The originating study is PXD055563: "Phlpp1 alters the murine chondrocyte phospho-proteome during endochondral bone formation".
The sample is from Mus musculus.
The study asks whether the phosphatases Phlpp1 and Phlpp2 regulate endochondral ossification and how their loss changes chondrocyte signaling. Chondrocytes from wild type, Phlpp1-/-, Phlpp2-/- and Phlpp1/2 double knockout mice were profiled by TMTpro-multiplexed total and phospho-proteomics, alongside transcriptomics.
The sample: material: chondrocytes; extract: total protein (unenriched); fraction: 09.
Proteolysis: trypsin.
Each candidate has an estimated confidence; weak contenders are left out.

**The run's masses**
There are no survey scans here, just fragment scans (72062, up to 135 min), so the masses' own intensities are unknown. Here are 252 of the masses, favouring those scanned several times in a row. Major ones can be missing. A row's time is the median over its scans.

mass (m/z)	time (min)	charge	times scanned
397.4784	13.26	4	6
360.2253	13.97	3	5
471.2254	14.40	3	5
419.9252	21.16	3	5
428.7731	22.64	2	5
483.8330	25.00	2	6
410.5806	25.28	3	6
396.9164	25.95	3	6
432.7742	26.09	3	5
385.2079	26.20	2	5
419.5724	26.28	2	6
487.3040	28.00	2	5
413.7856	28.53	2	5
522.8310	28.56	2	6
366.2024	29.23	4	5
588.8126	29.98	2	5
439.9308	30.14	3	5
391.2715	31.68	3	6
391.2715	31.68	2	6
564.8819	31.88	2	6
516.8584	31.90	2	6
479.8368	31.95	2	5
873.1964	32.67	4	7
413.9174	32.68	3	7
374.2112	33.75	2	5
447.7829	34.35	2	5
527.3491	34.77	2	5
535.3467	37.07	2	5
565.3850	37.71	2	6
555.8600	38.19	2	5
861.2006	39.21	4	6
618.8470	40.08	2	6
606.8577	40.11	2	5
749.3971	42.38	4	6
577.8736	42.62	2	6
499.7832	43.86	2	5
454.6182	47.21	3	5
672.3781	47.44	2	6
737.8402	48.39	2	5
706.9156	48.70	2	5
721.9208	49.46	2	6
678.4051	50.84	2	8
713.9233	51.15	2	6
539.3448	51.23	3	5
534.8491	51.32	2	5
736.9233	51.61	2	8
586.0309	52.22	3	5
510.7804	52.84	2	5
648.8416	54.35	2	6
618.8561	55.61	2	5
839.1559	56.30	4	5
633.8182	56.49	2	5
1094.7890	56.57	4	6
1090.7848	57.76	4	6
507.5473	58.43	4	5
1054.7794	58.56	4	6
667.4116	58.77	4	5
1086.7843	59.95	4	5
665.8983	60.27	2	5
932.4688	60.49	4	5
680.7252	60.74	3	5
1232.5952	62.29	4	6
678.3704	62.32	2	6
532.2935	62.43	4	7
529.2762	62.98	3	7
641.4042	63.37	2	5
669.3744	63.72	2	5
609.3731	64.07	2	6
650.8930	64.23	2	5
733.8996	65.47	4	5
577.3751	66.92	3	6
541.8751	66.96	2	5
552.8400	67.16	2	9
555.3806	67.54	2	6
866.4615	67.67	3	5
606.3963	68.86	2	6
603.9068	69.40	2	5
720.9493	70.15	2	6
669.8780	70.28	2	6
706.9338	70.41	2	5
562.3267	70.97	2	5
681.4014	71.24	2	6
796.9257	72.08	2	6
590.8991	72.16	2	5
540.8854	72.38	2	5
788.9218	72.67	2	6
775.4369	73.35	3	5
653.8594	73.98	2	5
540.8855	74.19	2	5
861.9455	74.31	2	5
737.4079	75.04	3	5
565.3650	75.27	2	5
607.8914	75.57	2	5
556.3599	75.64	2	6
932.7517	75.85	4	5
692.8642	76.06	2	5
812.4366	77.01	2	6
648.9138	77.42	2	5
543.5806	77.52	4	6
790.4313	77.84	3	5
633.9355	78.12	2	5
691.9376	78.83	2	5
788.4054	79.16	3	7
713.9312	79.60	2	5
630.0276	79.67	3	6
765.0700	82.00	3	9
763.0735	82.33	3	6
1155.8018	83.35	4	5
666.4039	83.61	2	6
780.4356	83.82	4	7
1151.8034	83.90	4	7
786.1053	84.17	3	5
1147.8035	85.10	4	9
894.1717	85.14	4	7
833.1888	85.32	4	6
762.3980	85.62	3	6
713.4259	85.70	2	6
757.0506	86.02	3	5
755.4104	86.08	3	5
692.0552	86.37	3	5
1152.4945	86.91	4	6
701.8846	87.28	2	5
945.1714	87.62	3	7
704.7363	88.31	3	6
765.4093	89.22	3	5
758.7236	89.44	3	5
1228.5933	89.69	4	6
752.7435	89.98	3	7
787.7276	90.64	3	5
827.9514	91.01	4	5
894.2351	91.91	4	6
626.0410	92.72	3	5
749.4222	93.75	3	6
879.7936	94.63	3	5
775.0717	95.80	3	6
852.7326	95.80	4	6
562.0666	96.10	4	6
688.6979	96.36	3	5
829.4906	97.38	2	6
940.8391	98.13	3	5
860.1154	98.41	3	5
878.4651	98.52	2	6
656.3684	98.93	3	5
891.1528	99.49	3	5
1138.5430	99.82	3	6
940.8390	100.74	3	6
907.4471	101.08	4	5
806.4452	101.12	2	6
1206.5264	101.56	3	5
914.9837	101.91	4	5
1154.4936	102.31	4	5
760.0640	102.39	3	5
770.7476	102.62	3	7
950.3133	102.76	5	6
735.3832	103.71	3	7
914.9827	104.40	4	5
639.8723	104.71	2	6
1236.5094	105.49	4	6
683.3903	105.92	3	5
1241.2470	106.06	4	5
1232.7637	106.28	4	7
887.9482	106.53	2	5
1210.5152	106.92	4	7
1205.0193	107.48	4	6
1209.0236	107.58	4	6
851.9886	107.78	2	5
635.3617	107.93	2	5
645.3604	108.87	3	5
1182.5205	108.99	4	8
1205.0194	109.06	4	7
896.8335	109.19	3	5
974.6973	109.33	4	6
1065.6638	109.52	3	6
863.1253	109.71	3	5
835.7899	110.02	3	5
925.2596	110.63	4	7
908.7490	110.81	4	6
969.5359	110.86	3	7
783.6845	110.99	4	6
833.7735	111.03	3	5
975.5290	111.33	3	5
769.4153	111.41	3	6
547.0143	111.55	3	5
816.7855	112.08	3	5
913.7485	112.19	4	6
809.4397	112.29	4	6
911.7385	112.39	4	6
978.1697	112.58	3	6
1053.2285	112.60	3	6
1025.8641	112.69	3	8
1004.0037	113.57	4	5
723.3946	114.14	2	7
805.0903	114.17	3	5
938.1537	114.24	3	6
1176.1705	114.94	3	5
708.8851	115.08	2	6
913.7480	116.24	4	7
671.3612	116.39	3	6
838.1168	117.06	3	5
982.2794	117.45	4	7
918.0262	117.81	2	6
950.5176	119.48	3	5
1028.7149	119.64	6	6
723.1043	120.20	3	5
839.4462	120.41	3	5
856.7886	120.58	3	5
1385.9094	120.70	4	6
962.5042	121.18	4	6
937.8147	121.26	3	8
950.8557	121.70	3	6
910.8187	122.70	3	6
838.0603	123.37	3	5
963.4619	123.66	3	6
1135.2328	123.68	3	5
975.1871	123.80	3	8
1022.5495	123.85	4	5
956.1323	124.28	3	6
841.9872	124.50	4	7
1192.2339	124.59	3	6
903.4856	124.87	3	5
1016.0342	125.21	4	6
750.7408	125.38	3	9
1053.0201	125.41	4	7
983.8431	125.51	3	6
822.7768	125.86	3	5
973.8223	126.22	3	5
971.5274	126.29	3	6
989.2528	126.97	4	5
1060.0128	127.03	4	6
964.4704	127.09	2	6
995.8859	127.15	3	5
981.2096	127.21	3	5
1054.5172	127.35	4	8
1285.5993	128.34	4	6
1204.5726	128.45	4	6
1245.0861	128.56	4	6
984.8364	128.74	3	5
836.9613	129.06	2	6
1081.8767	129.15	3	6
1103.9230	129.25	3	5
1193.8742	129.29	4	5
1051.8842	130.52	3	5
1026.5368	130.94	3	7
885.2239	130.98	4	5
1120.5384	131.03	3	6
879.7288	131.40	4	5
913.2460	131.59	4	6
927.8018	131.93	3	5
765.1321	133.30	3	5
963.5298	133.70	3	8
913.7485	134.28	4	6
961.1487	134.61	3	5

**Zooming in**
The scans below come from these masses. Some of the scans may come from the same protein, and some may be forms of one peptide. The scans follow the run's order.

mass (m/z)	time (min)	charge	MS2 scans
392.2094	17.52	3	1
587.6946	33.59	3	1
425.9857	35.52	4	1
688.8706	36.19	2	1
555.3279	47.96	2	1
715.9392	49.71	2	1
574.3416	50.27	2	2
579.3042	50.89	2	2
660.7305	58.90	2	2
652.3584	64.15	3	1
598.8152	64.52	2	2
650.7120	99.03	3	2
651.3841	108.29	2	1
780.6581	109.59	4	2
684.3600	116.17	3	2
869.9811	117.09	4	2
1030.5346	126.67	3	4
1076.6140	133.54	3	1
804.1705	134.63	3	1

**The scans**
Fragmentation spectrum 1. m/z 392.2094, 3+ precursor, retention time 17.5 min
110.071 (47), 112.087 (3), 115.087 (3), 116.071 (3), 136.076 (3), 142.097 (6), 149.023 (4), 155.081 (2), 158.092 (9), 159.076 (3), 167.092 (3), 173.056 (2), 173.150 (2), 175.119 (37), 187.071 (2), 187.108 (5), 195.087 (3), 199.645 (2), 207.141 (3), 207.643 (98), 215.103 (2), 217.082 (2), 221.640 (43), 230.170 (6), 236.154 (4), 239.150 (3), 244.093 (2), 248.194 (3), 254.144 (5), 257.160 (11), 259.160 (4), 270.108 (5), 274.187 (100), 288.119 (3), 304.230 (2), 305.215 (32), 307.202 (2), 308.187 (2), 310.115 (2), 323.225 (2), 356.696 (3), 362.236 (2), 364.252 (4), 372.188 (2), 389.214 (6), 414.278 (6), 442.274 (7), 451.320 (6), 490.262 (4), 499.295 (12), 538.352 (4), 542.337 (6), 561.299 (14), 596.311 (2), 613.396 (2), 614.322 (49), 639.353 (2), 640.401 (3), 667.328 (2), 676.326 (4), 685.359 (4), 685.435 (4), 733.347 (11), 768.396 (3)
Fragment assignments: {"175.119": "y1 +R", "274.187": "y2 +V", "389.214": "y3 +D", "490.262": "y4 +T", "561.299": "y5 +A", "676.326": "y6 +D", "733.347": "y7 +G", "442.274": "b1 +(tmtpro)-H", "221.640": "b1++", "499.295": "b2 +G", "614.322": "b3 +D", "685.359": "b4 +A", "158.092": "y1-NH3", "257.160": "y2-NH3", "372.188": "y3-NH3", "596.311": "b3-H2O", "768.396": "b5-H2O", "414.278": "a1", "159.076": "internal DA-CO", "173.056": "internal GD", "187.071": "internal DA", "187.108": "internal DV-CO", "215.103": "internal DV", "217.082": "internal TD", "244.093": "internal GDA", "270.108": "internal DAT-H2O", "288.119": "internal DAT", "110.071": "immonium H", "112.087": "immonium R-NH3", "305.215": "cleaved tag"}
Possible peptides:
1. (tmtpro)-HGDATDVR | 99%
From: Focal adhesion kinase 1 (Ptk2, P34152)

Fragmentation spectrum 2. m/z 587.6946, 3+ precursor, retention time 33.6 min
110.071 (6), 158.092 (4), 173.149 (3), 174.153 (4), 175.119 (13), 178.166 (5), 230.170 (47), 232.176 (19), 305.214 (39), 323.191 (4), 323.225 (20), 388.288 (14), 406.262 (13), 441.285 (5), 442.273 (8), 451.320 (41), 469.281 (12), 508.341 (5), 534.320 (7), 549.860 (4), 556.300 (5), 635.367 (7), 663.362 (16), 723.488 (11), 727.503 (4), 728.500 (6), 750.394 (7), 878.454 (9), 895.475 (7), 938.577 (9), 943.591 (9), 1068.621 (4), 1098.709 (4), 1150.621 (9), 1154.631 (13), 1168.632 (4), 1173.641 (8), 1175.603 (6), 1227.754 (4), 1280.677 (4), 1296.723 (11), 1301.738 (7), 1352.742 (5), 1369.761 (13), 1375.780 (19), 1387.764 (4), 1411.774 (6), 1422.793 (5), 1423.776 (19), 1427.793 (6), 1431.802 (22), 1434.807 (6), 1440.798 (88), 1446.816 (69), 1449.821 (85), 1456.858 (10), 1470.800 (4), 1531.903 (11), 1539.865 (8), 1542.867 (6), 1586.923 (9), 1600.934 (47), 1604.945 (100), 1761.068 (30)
Fragment assignments: {"451.320": "y1 +K(tmtpro)", "1098.709": "y4 +SQK(tmtpro)", "549.860": "y4++", "1227.754": "y5 +E", "406.262": "b1 +(tmtpro)-T", "534.320": "b2 +Q", "663.362": "b3 +E", "750.394": "b4 +S", "878.454": "b5 +Q", "635.367": "a3", "1761.068": "prec", "305.214": "cleaved tag"}
Possible peptides:
1. (tmtpro)-TQESQK(tmtpro)K(tmtpro) | 90%
From: BUB3-interacting and GLEBS motif-containing protein ZNF207 (Znf207, Q9JMD0)

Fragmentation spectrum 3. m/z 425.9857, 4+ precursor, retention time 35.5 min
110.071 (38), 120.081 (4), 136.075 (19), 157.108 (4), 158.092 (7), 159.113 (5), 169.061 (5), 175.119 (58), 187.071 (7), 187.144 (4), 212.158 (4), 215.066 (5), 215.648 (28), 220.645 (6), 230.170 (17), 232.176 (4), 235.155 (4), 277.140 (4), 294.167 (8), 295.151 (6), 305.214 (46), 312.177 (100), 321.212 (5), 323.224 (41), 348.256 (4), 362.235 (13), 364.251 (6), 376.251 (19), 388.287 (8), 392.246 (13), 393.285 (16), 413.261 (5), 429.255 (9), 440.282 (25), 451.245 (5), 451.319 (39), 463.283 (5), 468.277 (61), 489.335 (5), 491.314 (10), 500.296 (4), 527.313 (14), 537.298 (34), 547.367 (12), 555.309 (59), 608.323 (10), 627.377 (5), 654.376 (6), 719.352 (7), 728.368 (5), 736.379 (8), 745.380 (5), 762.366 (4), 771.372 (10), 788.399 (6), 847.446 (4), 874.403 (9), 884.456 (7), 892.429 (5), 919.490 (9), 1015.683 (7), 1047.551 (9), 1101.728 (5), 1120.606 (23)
Fragment assignments: none
Possible peptides: unidentified

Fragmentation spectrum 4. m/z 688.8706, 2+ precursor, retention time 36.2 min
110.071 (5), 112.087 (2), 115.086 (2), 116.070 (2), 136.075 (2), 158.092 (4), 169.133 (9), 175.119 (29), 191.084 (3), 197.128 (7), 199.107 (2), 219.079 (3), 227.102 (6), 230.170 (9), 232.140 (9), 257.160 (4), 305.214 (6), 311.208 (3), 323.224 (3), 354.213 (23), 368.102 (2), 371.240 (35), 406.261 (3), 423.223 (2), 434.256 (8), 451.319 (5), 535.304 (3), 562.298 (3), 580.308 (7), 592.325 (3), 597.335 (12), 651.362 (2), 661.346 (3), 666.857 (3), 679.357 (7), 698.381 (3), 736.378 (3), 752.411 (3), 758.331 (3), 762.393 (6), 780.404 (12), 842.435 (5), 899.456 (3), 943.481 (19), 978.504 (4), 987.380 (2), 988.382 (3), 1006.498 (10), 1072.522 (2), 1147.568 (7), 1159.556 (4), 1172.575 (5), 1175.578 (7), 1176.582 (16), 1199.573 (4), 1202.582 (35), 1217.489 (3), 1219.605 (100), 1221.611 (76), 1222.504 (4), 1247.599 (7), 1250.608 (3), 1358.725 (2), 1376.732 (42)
Fragment assignments: {"175.119": "y1 +R", "371.240": "y3 +PV", "597.335": "y5 +PE", "698.381": "y6 +T", "842.435": "y8 +GS", "943.481": "y9 +T", "434.256": "b1 +(tmtpro)-E", "535.304": "b2 +T", "592.325": "b3 +G", "679.357": "b4 +S", "780.404": "b5 +T", "1006.498": "b7 +PE", "158.092": "y1-NH3", "257.160": "y2-NH3", "354.213": "y3-NH3", "580.308": "y5-NH3", "661.346": "b4-H2O", "762.393": "b5-H2O", "406.261": "a1", "651.362": "a4", "752.411": "a5", "978.504": "a7", "1376.732": "prec", "423.223": "internal PEPV", "112.087": "immonium R-NH3", "305.214": "cleaved tag"}
Possible peptides:
1. (tmtpro)-ETGSTPEPVR | 99%
From: Kinase (Itpkb, B2RXC2)

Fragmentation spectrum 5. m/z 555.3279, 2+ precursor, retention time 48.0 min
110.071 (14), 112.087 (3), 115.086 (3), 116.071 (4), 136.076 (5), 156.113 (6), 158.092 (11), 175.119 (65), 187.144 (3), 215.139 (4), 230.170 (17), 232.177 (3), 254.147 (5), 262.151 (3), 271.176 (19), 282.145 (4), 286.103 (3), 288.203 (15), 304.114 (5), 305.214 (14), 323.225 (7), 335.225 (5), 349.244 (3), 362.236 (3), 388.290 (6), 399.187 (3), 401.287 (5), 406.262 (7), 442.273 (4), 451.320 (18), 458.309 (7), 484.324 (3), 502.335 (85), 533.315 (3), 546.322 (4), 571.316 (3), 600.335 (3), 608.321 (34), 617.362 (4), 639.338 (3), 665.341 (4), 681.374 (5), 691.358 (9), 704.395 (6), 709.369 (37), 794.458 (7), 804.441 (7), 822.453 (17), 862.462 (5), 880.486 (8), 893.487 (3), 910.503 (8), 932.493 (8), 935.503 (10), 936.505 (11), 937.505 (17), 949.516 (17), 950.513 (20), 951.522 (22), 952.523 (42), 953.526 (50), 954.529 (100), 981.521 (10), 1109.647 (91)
Fragment assignments: {"175.119": "y1 +R", "288.203": "y2 +I", "401.287": "y3 +I", "502.335": "y4 +T", "617.362": "y5 +D", "704.395": "y6 +S", "406.262": "b1 +(tmtpro)-T", "608.321": "b3 +SD", "709.369": "b4 +T", "822.453": "b5 +I", "158.092": "y1-NH3", "271.176": "y2-NH3", "484.324": "y4-H2O", "600.335": "y5-NH3", "691.358": "b4-H2O", "804.441": "b5-H2O", "681.374": "a4", "794.458": "a5", "546.322": "prec-H2O++", "1109.647": "prec", "286.103": "internal SDT-H2O", "304.114": "internal SDT", "112.087": "immonium R-NH3", "305.214": "cleaved tag"}
Possible peptides:
1. (tmtpro)-TSDTIIR | 99%
From: Protein YIPF3 (Yipf3, Q3UDR8)

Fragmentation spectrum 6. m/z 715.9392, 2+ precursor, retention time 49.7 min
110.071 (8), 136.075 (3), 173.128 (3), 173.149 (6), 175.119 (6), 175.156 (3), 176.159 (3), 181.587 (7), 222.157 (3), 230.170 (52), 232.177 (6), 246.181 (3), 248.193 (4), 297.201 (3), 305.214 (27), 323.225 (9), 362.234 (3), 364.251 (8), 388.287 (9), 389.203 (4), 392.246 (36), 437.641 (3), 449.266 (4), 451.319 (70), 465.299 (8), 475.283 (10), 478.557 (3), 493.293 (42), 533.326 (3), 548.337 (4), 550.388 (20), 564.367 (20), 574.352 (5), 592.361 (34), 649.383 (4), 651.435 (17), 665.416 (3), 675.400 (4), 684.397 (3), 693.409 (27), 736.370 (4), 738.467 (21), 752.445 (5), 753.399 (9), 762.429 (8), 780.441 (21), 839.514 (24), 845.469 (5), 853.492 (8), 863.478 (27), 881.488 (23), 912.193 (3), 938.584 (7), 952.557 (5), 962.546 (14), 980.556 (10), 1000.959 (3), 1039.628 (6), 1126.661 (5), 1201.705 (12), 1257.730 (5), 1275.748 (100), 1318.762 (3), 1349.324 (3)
Fragment assignments: {"451.319": "y1 +K(tmtpro)", "550.388": "y2 +V", "651.435": "y3 +T", "738.467": "y4 +S", "839.514": "y5 +T", "938.584": "y6 +V", "1039.628": "y7 +T", "392.246": "b1 +(tmtpro)-S", "493.293": "b2 +T", "592.361": "b3 +V", "693.409": "b4 +T", "780.441": "b5 +S", "881.488": "b6 +T", "980.556": "b7 +V", "475.283": "b2-H2O", "574.352": "b3-H2O", "675.400": "b4-H2O", "762.429": "b5-H2O", "863.478": "b6-H2O", "962.546": "b7-H2O", "364.251": "a1", "465.299": "a2", "564.367": "a3", "665.416": "a4", "752.445": "a5", "853.492": "a6", "952.557": "a7", "389.203": "internal TVTS", "305.214": "cleaved tag"}
Possible peptides:
1. (tmtpro)-STVTSTVK(tmtpro) | 99%
From: Signal recognition particle receptor subunit alpha (Srpra, Q9DBG7)

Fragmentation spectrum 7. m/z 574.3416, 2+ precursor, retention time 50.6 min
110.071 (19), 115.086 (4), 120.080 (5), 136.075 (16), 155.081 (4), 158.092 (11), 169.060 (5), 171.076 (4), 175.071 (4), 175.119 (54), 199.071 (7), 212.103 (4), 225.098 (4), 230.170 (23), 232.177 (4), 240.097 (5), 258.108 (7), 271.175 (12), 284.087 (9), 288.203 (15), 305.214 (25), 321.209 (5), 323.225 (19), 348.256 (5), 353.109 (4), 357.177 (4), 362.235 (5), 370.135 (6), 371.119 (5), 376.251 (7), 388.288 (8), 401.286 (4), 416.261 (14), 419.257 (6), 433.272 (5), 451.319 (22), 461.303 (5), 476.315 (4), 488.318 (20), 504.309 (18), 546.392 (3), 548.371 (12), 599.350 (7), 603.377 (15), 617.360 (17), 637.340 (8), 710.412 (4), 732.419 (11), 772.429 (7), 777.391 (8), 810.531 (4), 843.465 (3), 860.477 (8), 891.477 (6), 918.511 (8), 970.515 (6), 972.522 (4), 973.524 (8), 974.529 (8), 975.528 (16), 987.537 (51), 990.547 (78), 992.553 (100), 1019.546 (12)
Fragment assignments: {"175.119": "y1 +R", "288.203": "y2 +L", "416.261": "y3 +Q", "772.429": "y7", "376.251": "b1 +(tmtpro)-A", "433.272": "b2 +G", "504.309": "b3 +A", "603.377": "b4 +V", "732.419": "b5 +E", "860.477": "b6 +Q", "158.092": "y1-NH3", "271.175": "y2-NH3", "348.256": "a1", "476.315": "a3", "357.177": "internal VEQ", "305.214": "cleaved tag"}
Possible peptides:
1. (tmtpro)-AGAVEQLR | 99%
From: Signal recognition particle receptor subunit alpha (Srpra, Q9DBG7)

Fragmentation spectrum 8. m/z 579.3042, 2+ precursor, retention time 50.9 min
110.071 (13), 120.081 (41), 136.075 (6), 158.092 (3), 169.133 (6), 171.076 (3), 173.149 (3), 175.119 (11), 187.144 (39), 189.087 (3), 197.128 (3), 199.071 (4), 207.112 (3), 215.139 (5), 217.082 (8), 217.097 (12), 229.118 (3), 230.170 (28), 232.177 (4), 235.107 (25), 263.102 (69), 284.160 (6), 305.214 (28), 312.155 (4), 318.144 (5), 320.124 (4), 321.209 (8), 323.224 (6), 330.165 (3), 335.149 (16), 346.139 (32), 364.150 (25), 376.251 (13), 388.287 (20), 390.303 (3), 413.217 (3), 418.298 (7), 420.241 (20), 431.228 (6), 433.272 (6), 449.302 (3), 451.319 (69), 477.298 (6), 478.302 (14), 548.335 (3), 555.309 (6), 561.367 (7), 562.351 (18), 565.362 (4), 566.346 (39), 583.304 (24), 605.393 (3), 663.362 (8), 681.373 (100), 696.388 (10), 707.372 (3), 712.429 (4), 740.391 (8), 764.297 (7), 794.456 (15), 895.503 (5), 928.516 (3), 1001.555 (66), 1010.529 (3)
Fragment assignments: {"451.319": "y1 +K(tmtpro)", "566.346": "y2 +D", "681.373": "y3 +D", "794.456": "y4 +I", "895.503": "y5 +T", "1010.529": "y6 +D", "263.102": "b2 +FD", "364.150": "b3 +T", "548.335": "y2-H2O", "663.362": "y3-H2O", "346.139": "b3-H2O", "235.107": "a2", "187.144": "internal TI-CO", "189.087": "internal DT-CO", "197.128": "internal TI-H2O", "199.071": "internal DT-H2O", "215.139": "internal TI", "217.082": "internal DT", "229.118": "internal ID", "312.155": "internal DTI-H2O", "330.165": "internal DTI", "120.081": "immonium F", "305.214": "cleaved tag"}
Possible peptides:
1. FDTIDDK(tmtpro) | 99%
From: Signal recognition particle receptor subunit alpha (Srpra, Q9DBG7)

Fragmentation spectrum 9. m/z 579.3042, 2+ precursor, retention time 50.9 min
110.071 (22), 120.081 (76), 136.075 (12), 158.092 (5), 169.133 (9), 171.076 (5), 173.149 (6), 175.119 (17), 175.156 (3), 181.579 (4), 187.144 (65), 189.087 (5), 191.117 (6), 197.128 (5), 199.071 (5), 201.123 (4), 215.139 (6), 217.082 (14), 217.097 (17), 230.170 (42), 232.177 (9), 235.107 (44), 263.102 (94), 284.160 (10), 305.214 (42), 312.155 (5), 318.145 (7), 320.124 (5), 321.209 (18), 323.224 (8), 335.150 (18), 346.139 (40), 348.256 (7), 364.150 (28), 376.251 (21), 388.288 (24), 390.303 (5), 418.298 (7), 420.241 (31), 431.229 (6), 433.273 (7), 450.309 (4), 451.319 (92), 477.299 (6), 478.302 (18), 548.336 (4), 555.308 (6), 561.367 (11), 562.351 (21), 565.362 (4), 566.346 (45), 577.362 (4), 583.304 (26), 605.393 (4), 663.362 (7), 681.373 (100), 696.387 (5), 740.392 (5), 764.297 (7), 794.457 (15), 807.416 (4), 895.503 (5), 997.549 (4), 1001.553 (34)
The same precursor as scan 8 and at about the same time. Recurring here: that scan's b2, b3, y1, y2, y3, y4 and y5.
Fragment assignments: {"451.319": "y1 +K(tmtpro)", "566.346": "y2 +D", "681.373": "y3 +D", "794.457": "y4 +I", "895.503": "y5 +T", "263.102": "b2 +FD", "364.150": "b3 +T", "548.336": "y2-H2O", "663.362": "y3-H2O", "346.139": "b3-H2O", "235.107": "a2", "187.144": "internal TI-CO", "189.087": "internal DT-CO", "197.128": "internal TI-H2O", "199.071": "internal DT-H2O", "215.139": "internal TI", "217.082": "internal DT", "120.081": "immonium F", "305.214": "cleaved tag"}
Possible peptides:
1. FDTIDDK(tmtpro) | 98%
From: Signal recognition particle receptor subunit alpha (Srpra, Q9DBG7)

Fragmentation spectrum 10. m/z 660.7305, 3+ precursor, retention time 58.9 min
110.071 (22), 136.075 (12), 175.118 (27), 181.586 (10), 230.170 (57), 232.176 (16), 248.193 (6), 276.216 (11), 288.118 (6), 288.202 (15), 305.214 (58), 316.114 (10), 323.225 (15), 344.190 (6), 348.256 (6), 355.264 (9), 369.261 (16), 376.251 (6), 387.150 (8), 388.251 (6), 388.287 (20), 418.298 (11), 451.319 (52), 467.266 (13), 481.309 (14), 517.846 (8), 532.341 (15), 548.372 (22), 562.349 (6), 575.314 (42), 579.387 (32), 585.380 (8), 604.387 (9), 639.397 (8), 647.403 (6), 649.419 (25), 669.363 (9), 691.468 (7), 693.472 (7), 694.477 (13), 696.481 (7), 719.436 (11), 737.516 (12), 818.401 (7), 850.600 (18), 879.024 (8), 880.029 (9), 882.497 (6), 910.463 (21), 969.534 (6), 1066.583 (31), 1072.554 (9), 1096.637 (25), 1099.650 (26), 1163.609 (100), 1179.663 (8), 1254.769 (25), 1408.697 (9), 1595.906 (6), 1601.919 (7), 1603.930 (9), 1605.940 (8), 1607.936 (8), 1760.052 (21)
Fragment assignments: {"451.319": "y1 +K(tmtpro)", "737.516": "b1 +(tmtpro)-K(tmtpro)", "369.261": "b1++", "850.600": "b2 +L", "517.846": "b4++ +PS", "1254.769": "b6 +YG", "562.349": "y2-NH3", "719.436": "y4-CH4SO", "882.497": "y5-CH4SO", "969.534": "y6-CH4SO", "1066.583": "y7-CH4SO", "1179.663": "y8-CH4SO", "639.397": "prec-CH4SO+++", "136.075": "immonium Y", "305.214": "cleaved tag"}
Possible peptides:
1. (tmtpro)-K(tmtpro)LPSYGM(ox)QK(tmtpro) | 99%
From: ATP-dependent DNA/RNA helicase DHX36 (Dhx36, Q8VHK9)

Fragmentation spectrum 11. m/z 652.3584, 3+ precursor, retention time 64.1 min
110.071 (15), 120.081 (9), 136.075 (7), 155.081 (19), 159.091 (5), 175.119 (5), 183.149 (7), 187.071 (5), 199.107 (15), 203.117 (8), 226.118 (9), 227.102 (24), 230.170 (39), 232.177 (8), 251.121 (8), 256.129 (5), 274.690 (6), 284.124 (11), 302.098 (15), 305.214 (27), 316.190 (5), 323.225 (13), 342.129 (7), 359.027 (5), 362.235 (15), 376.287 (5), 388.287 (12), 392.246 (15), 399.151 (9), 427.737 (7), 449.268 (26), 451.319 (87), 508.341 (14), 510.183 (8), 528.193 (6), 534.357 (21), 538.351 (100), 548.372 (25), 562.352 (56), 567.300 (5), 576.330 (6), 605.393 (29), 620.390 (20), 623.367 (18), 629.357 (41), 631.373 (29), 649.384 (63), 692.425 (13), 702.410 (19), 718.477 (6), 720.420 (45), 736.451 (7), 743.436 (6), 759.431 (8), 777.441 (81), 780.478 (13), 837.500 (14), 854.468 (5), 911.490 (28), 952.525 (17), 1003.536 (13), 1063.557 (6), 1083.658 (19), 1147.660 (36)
Fragment assignments: {"451.319": "y1 +K(tmtpro)", "538.351": "y2 +S", "780.478": "y4 +EL", "837.500": "y5 +G", "952.525": "y6 +N(deam)", "392.246": "b1 +(tmtpro)-S", "449.268": "b2 +G", "562.352": "b3 +L", "649.384": "b4 +S", "720.420": "b5 +A", "777.441": "b6 +G", "1003.536": "b8 +PE", "1063.557": "y7-H2O", "631.373": "b4-H2O", "702.410": "b5-H2O", "759.431": "b6-H2O", "534.357": "a3", "692.425": "a5", "155.081": "internal GP", "187.071": "internal GE", "199.107": "internal PE-CO", "226.118": "internal AGP", "227.102": "internal PE", "284.124": "internal GPE", "302.098": "internal EN(deam)G", "342.129": "internal PEN(deam)", "399.151": "internal GPEN(deam)", "528.193": "internal PEN(deam)GE", "305.214": "cleaved tag"}
Possible peptides:
1. (tmtpro)-SGLSAGPEN(deam)GELSK(tmtpro) | 99%
From: Signal recognition particle receptor subunit alpha (Srpra, Q9DBG7)

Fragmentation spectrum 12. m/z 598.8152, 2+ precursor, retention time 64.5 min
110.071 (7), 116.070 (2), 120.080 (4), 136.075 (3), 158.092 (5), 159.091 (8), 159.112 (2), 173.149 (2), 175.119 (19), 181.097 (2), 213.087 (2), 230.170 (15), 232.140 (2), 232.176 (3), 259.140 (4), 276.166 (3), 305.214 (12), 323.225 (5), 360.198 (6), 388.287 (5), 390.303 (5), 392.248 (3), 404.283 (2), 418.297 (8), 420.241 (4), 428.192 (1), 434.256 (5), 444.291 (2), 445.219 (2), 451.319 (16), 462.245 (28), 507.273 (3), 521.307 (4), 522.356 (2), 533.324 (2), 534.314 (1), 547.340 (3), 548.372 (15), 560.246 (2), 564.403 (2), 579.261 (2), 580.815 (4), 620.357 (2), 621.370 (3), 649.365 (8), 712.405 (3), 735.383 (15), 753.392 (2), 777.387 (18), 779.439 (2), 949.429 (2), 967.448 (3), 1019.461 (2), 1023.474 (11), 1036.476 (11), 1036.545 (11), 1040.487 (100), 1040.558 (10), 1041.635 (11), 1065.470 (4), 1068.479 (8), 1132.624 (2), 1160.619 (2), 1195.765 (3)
Fragment assignments: {"175.119": "y1 +R", "276.166": "y2 +T", "462.245": "y3 +W", "777.387": "y6 +SLD", "420.241": "b1 +(tmtpro)-D", "507.273": "b2 +S", "620.357": "b3 +L", "735.383": "b4 +D", "158.092": "y1-NH3", "259.140": "y2-NH3", "445.219": "y3-NH3", "560.246": "y4-NH3", "392.248": "a1", "159.091": "immonium W", "305.214": "cleaved tag"}
Possible peptides:
1. (tmtpro)-DSLDWTR | 99%
From: Bifunctional arginine demethylase and lysyl-hydroxylase JMJD6 (Jmjd6, Q9ERI5)

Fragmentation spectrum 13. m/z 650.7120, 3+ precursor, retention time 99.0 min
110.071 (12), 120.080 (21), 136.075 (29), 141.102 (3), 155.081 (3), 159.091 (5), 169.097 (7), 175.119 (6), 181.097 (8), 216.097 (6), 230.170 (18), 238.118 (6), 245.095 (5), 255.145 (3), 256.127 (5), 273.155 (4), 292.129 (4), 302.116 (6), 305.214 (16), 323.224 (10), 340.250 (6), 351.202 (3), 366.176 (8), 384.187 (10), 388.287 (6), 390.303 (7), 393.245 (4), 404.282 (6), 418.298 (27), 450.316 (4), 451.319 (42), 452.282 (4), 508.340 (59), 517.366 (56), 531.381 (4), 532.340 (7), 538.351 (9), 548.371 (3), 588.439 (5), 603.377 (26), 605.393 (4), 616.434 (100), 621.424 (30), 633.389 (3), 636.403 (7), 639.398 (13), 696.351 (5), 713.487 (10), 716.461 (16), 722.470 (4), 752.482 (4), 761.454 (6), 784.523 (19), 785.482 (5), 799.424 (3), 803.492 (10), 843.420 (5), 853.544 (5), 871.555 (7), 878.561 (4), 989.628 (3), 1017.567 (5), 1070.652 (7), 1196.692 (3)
Fragment assignments: {"451.319": "y1 +K(tmtpro)", "538.351": "y2 +S", "639.398": "y3 +T", "752.482": "y4 +I", "404.282": "b1 +(tmtpro)-V", "532.340": "b3 +GA", "603.377": "b4 +A", "716.461": "b5 +I", "803.492": "b6 +S", "785.482": "b6-H2O", "1017.567": "b8-H2O", "136.075": "immonium Y", "305.214": "cleaved tag"}
Possible peptides:
1. (tmtpro)-VGAAISMTYITSK(tmtpro) | 99%
From: Signal recognition particle receptor subunit alpha (Srpra, Q9DBG7)

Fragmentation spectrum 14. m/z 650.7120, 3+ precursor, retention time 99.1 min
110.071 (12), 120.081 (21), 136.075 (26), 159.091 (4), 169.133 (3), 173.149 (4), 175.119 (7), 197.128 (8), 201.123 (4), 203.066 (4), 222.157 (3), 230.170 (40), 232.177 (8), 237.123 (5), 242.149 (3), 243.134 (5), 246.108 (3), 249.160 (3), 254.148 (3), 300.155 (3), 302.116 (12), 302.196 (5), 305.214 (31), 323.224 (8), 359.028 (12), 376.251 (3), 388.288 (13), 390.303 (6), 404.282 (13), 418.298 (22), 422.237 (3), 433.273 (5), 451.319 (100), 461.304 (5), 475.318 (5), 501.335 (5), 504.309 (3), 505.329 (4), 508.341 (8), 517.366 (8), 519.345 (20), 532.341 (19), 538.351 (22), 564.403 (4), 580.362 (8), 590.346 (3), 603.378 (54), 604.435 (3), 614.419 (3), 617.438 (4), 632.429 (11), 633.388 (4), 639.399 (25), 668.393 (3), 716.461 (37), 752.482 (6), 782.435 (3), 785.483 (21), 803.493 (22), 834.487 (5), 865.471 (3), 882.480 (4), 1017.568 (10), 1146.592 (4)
The same precursor as scan 13 and at about the same time. Recurring here: scan 13's b3, b4, b5, b6, y1, y2, y3 and y4.
Fragment assignments: {"451.319": "y1 +K(tmtpro)", "538.351": "y2 +S", "639.399": "y3 +T", "752.482": "y4 +I", "404.282": "b1 +(tmtpro)-V", "461.304": "b2 +G", "532.341": "b3 +A", "603.378": "b4 +A", "716.461": "b5 +I", "803.493": "b6 +S", "785.483": "b6-H2O", "1017.568": "b8-H2O", "201.123": "internal IS", "136.075": "immonium Y", "305.214": "cleaved tag"}
Possible peptides:
1. (tmtpro)-VGAAISMTYITSK(tmtpro) | 99%
From: Signal recognition particle receptor subunit alpha (Srpra, Q9DBG7)

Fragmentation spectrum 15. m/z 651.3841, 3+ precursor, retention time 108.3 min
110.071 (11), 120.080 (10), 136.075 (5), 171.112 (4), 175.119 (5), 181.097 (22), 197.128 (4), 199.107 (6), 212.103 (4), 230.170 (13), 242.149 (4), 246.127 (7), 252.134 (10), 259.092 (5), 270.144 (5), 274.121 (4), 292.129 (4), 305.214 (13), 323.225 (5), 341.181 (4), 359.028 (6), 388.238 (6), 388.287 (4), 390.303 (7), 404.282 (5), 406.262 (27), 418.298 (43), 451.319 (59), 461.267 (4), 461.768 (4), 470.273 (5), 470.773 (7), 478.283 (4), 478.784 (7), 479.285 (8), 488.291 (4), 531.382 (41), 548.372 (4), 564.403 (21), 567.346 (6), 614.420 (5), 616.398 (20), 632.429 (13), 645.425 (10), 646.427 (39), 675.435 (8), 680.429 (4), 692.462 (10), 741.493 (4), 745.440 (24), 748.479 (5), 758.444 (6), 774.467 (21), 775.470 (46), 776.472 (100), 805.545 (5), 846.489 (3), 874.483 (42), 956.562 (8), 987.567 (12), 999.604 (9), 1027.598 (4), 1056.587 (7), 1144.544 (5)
Fragment assignments: {"451.319": "y1 +K(tmtpro)", "564.403": "y2 +I", "692.462": "y3 +Q", "805.545": "y4 +L", "406.262": "b1 +(tmtpro)-T", "616.398": "b3 +PL", "745.440": "b4 +E", "874.483": "b5 +E", "987.567": "b6 +L", "675.435": "y3-NH3", "846.489": "a5", "305.214": "cleaved tag"}
Possible peptides:
1. (tmtpro)-TPLEELC(cam)LQIK(tmtpro) | 99%
From: ATP-dependent DNA/RNA helicase DHX36 (Dhx36, Q8VHK9)

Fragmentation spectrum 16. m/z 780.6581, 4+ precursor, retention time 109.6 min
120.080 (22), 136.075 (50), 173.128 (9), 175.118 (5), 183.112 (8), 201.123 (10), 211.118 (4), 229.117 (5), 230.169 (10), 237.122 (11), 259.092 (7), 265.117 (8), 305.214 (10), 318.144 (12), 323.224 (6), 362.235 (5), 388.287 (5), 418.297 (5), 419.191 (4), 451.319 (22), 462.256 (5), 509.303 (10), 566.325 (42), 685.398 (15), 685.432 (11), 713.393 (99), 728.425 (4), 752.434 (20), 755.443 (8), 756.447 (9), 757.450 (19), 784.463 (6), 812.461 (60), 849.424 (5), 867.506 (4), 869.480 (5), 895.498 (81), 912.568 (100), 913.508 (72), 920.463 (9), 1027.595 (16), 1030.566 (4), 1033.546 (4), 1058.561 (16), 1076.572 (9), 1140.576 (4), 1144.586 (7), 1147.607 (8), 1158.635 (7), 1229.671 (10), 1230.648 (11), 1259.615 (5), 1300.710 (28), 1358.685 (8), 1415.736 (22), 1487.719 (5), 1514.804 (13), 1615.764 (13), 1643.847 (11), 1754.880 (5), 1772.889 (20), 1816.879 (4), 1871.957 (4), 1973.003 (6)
Fragment assignments: {"451.319": "y1 +K(tmtpro)", "685.432": "y3 +PH", "912.568": "y5 +AR", "1027.595": "y6 +N(deam)", "1158.635": "y7 +M", "1229.671": "y8 +A", "1300.710": "y9 +A", "1415.736": "y10 +D", "1514.804": "y11 +V", "1643.847": "y12 +E", "1772.889": "y13 +E", "1871.957": "y14 +V", "1973.003": "y15 +T", "362.235": "b1 +(tmtpro)-G", "509.303": "b2 +F", "566.325": "b3 +G", "713.393": "b4 +F", "812.461": "b5 +V", "913.508": "b6 +T", "1076.572": "b7 +Y", "1147.607": "b8 +A", "1754.880": "y13-H2O", "895.498": "b6-H2O", "1058.561": "b7-H2O", "1230.648": "b9-H2O", "685.398": "a4", "784.463": "a5", "173.128": "internal VT-CO", "183.112": "internal VT-H2O", "201.123": "internal VT", "229.117": "internal VE", "237.122": "internal TY-CO", "259.092": "internal EE", "265.117": "internal TY", "462.256": "internal ARPH", "120.080": "immonium F", "136.075": "immonium Y", "305.214": "cleaved tag"}
Possible peptides:
1. (tmtpro)-GFGFVTYATVEEVDAAMN(deam)ARPHK(tmtpro) | 99%
From: Heterogeneous nuclear ribonucleoprotein A1 (Hnrnpa1, P49312)

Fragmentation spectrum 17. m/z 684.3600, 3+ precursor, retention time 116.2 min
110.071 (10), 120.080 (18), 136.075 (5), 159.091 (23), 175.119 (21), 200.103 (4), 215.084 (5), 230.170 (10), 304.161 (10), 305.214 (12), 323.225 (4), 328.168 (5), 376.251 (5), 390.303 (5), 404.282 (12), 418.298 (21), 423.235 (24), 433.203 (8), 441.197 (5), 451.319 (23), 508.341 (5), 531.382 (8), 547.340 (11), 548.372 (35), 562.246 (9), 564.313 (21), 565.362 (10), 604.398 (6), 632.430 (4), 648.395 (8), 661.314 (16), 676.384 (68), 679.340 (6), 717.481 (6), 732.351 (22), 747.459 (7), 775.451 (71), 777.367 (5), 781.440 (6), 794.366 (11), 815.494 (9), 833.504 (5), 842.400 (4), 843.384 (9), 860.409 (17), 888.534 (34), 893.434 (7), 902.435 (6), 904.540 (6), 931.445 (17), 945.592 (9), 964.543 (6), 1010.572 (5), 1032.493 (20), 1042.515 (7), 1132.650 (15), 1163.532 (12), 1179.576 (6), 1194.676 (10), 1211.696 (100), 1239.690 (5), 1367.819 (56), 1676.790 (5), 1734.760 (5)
Fragment assignments: {"175.119": "y1 +R", "304.161": "y2 +E", "433.203": "y3 +E", "562.246": "y4 +E", "661.314": "y5 +V", "732.351": "y6 +A", "860.409": "y7 +Q", "931.445": "y8 +A", "1032.493": "y9 +T", "1163.532": "y10 +M", "418.298": "b1 +(tmtpro)-I", "547.340": "b2 +E", "676.384": "b3 +E", "775.451": "b4 +V", "888.534": "b5 +L", "842.400": "y7-H2O", "843.384": "y7-NH3", "679.340": "y12-H2O++", "390.303": "a1", "747.459": "a4", "200.103": "internal AQ", "305.214": "cleaved tag"}
Possible peptides:
1. (tmtpro)-IEEVLMTAQAVEEER | 99%
From: Rho guanine nucleotide exchange factor 12 (Arhgef12, Q8R4H2)
Likely also present: (tmtpro)-IITNSALDWWPK(tmtpro) [z=3] - y1 451.319, b2 531.382, y2 548.372, b3 632.430, b5 833.504, b6 904.540, b8 1132.650

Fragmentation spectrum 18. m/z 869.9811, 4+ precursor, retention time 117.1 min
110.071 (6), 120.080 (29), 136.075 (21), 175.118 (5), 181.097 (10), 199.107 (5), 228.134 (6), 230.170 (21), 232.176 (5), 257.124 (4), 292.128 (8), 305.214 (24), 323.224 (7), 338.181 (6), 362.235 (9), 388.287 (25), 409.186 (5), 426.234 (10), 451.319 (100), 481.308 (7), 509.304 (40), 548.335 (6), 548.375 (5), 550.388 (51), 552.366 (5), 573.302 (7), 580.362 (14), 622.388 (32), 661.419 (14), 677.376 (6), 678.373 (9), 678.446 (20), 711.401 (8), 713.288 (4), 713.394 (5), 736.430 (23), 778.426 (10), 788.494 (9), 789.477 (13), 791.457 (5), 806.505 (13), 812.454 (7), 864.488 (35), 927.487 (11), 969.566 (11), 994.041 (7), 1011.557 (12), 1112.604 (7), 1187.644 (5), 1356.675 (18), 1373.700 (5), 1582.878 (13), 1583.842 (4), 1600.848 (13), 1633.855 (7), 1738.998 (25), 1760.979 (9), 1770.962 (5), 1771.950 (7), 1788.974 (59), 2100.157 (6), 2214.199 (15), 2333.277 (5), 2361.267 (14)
Fragment assignments: {"451.319": "y1 +K(tmtpro)", "550.388": "y2 +V", "678.446": "y3 +Q", "806.505": "y4 +Q", "969.566": "y5 +Y", "362.235": "b1 +(tmtpro)-G", "509.304": "b2 +F", "622.388": "b3 +L", "736.430": "b4 +N", "864.488": "b5 +Q", "1011.557": "b6 +F", "1112.604": "b7 +T", "1356.675": "b9 +ED", "1788.974": "b10 +K(tmtpro)", "994.041": "b12++ +PT", "2100.157": "b13 +L", "2214.199": "b14 +N", "2361.267": "b15 +F", "661.419": "y3-NH3", "788.494": "y4-H2O", "789.477": "y4-NH3", "1770.962": "b10-H2O", "1771.950": "b10-NH3", "481.308": "a2", "1760.979": "a10", "2333.277": "a15", "181.097": "internal PT-H2O", "199.107": "internal PT", "228.134": "internal LN", "257.124": "internal QQ", "292.128": "internal YQ", "409.186": "internal NFF", "426.234": "internal PTLN", "548.335": "internal DK(tmtpro)", "573.302": "internal PTLNF", "677.376": "internal EDK(tmtpro)", "778.426": "internal TEDK(tmtpro)", "120.080": "immonium F", "136.075": "immonium Y", "305.214": "cleaved tag"}
Possible peptides:
1. (tmtpro)-GFLNQFTEDK(tmtpro)PTLNFFYQQVK(tmtpro) | 99%
From: Focal adhesion kinase 1 (Ptk2, P34152)

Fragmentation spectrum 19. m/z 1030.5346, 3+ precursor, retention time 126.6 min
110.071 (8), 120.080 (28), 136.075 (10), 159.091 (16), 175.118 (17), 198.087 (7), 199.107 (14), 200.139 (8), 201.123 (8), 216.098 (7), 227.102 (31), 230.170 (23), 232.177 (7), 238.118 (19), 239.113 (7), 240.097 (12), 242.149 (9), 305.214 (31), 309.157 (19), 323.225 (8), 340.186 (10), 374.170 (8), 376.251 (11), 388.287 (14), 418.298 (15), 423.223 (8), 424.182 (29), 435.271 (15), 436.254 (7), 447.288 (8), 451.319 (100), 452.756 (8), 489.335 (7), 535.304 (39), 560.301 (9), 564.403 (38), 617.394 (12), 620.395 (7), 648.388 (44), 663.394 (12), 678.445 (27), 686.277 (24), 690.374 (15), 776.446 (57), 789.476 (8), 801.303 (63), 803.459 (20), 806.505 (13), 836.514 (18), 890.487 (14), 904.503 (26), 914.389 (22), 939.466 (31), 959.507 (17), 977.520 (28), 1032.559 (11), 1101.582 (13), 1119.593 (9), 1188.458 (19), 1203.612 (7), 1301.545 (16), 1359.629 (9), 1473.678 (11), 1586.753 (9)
Fragment assignments: {"175.118": "y1 +R", "435.271": "y3 +FL", "939.466": "y7", "1359.629": "y11", "1473.678": "y12 +N", "1586.753": "y13 +L", "535.304": "b2 +(tmtpro)-TE", "648.388": "b3 +I", "776.446": "b4 +Q", "904.503": "b5 +Q", "1032.559": "b6 +Q", "1119.593": "b7 +S", "1101.582": "b7-H2O", "620.395": "a3", "120.080": "immonium F", "305.214": "cleaved tag"}
Possible peptides:
1. (tmtpro)-TEIQQQSALSLLNGTFDFQNDFLR | 99%
From: Signal recognition particle receptor subunit alpha (Srpra, Q9DBG7)
Likely also present: (tmtpro)-AAEGGLSSPEFSELC(cam)IWLGSQIK(tmtpro) [z=3] - b2 447.288, y1 451.319, y2 564.403, b5 690.374, b6 803.459, y5 836.514, b7 890.487, b8 977.520, b10 1203.612

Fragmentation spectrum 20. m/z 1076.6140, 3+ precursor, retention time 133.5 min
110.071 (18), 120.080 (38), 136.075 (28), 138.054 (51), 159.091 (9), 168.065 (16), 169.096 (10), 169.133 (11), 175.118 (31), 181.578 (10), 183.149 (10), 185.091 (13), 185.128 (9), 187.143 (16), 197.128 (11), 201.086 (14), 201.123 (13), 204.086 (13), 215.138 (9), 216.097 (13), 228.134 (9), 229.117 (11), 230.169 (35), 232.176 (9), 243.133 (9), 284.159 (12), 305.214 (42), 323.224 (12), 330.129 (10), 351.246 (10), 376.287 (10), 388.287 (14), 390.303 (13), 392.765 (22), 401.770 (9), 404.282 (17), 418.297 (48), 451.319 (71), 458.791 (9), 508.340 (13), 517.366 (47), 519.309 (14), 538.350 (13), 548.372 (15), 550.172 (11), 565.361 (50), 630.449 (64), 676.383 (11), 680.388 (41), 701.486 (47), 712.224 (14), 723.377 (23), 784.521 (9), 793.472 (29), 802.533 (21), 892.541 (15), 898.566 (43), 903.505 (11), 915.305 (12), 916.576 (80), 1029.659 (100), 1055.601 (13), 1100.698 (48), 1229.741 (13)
Fragment assignments: {"451.319": "y1 +K(tmtpro)", "508.340": "y2 +G", "565.361": "y3 +G", "680.388": "y4 +D", "793.472": "y5 +I", "892.541": "y6 +V", "1055.601": "y7 +Y", "418.297": "b1 +(tmtpro)-I", "517.366": "b2 +V", "630.449": "b3 +I", "701.486": "b4 +A", "802.533": "b5 +T", "916.576": "b6 +N", "1029.659": "b7 +I", "1100.698": "b8 +A", "1229.741": "b9 +E", "784.521": "b5-H2O", "898.566": "b6-H2O", "390.303": "a1", "185.128": "internal IA", "187.143": "internal IT-CO", "197.128": "internal IT-H2O", "201.086": "internal AE", "201.123": "internal SI", "215.138": "internal IT", "216.097": "internal TN", "228.134": "internal NI", "229.117": "internal ID", "330.129": "internal DDV", "136.075": "immonium Y", "305.214": "cleaved tag"}
Possible peptides:
1. (tmtpro)-IVIATNIAETSITIDDVVYVIDGGK(tmtpro) | 99%
From: ATP-dependent DNA/RNA helicase DHX36 (Dhx36, Q8VHK9)

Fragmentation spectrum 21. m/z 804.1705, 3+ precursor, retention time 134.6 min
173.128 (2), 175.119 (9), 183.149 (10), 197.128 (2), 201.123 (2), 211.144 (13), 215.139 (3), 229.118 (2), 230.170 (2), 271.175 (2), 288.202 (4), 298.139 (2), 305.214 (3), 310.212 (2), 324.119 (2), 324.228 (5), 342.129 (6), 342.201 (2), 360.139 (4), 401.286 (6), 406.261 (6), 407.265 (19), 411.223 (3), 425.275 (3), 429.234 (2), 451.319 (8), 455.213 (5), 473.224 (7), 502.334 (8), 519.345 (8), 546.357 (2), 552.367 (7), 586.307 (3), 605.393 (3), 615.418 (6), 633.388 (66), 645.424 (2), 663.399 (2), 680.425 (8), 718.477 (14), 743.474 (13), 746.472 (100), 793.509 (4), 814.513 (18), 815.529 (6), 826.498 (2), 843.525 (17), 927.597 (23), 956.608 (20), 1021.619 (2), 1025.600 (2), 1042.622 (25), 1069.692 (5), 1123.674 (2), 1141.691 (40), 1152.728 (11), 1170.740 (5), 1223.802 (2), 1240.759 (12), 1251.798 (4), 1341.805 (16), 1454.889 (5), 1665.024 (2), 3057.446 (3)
Fragment assignments: {"175.119": "y1 +R", "288.202": "y2 +L", "401.286": "y3 +L", "502.334": "y4 +T", "615.418": "y5 +L", "743.474": "y6 +Q", "814.513": "y7 +A", "927.597": "y8 +L", "1042.622": "y9 +D", "1141.691": "y10 +V", "1240.759": "y11 +V", "1341.805": "y12 +T", "1454.889": "y13 +L", "1665.024": "y15 +PL", "406.261": "b1 +(tmtpro)-T", "519.345": "b2 +I", "633.388": "b3 +N", "746.472": "b4 +I", "843.525": "b5 +P", "956.608": "b6 +L", "1069.692": "b7 +L", "1170.740": "b8 +T", "271.175": "y2-NH3", "1025.600": "y9-NH3", "1123.674": "y10-H2O", "826.498": "b5-NH3", "1152.728": "b8-H2O", "1251.798": "b9-H2O", "605.393": "a3", "718.477": "a4", "815.529": "a5", "173.128": "internal TV-CO", "183.149": "internal IP-CO", "197.128": "internal LT-H2O", "201.123": "internal TV", "211.144": "internal IP", "215.139": "internal LT", "229.118": "internal DL", "324.228": "internal IPL", "425.275": "internal PLLT", "305.214": "cleaved tag"}
Possible peptides:
1. (tmtpro)-TINIPLLTVVDLAQLTLLR | 99%
From: Lysosome membrane protein 2 (Scarb2, O35114)

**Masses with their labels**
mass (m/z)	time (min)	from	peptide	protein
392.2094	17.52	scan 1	(tmtpro)-HGDATDVR	Ptk2
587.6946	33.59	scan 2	(tmtpro)-TQESQK(tmtpro)K(tmtpro)	Znf207
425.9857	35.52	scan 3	not assigned	-
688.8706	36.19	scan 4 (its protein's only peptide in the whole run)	(tmtpro)-ETGSTPEPVR	Itpkb (rests on one peptide)
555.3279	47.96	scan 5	(tmtpro)-TSDTIIR	Yipf3
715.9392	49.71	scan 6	(tmtpro)-STVTSTVK(tmtpro)	Srpra
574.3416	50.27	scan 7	(tmtpro)-AGAVEQLR	Srpra
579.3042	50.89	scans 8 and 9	FDTIDDK(tmtpro)	Srpra
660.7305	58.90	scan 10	(tmtpro)-K(tmtpro)LPSYGM(ox)QK(tmtpro)	Dhx36
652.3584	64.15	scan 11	(tmtpro)-SGLSAGPEN(deam)GELSK(tmtpro)	Srpra
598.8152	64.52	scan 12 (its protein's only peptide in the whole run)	(tmtpro)-DSLDWTR	Jmjd6 (rests on one peptide)
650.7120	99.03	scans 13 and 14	(tmtpro)-VGAAISMTYITSK(tmtpro)	Srpra
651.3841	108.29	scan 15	(tmtpro)-TPLEELC(cam)LQIK(tmtpro)	Dhx36
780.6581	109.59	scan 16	(tmtpro)-GFGFVTYATVEEVDAAMN(deam)ARPHK(tmtpro)	Hnrnpa1
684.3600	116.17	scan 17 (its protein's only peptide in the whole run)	(tmtpro)-IEEVLMTAQAVEEER	Arhgef12 (rests on one peptide)
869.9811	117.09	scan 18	(tmtpro)-GFLNQFTEDK(tmtpro)PTLNFFYQQVK(tmtpro)	Ptk2
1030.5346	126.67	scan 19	(tmtpro)-TEIQQQSALSLLNGTFDFQNDFLR	Srpra
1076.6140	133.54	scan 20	(tmtpro)-IVIATNIAETSITIDDVVYVIDGGK(tmtpro)	Dhx36
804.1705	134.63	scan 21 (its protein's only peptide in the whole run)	(tmtpro)-TINIPLLTVVDLAQLTLLR	Scarb2 (rests on one peptide)

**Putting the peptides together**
- Scans 1 and 18: 2 peptides of Focal adhesion kinase 1 (Ptk2, P34152). These scans cover residues 58-65 and 132-152 of its 1052 residues.
- Scans 6, 7, 8, 9, 11, 13, 14 and 19: 6 peptides of Signal recognition particle receptor subunit alpha (Srpra, Q9DBG7). These scans cover residues 96-119, 192-205, 377-384, 457-464 and 588-607 of its 636 residues.
- Scans 10, 15 and 20: 3 peptides of ATP-dependent DNA/RNA helicase DHX36 (Dhx36, Q8VHK9). These scans cover residues 199-207, 540-564 and 627-637 of its 1001 residues.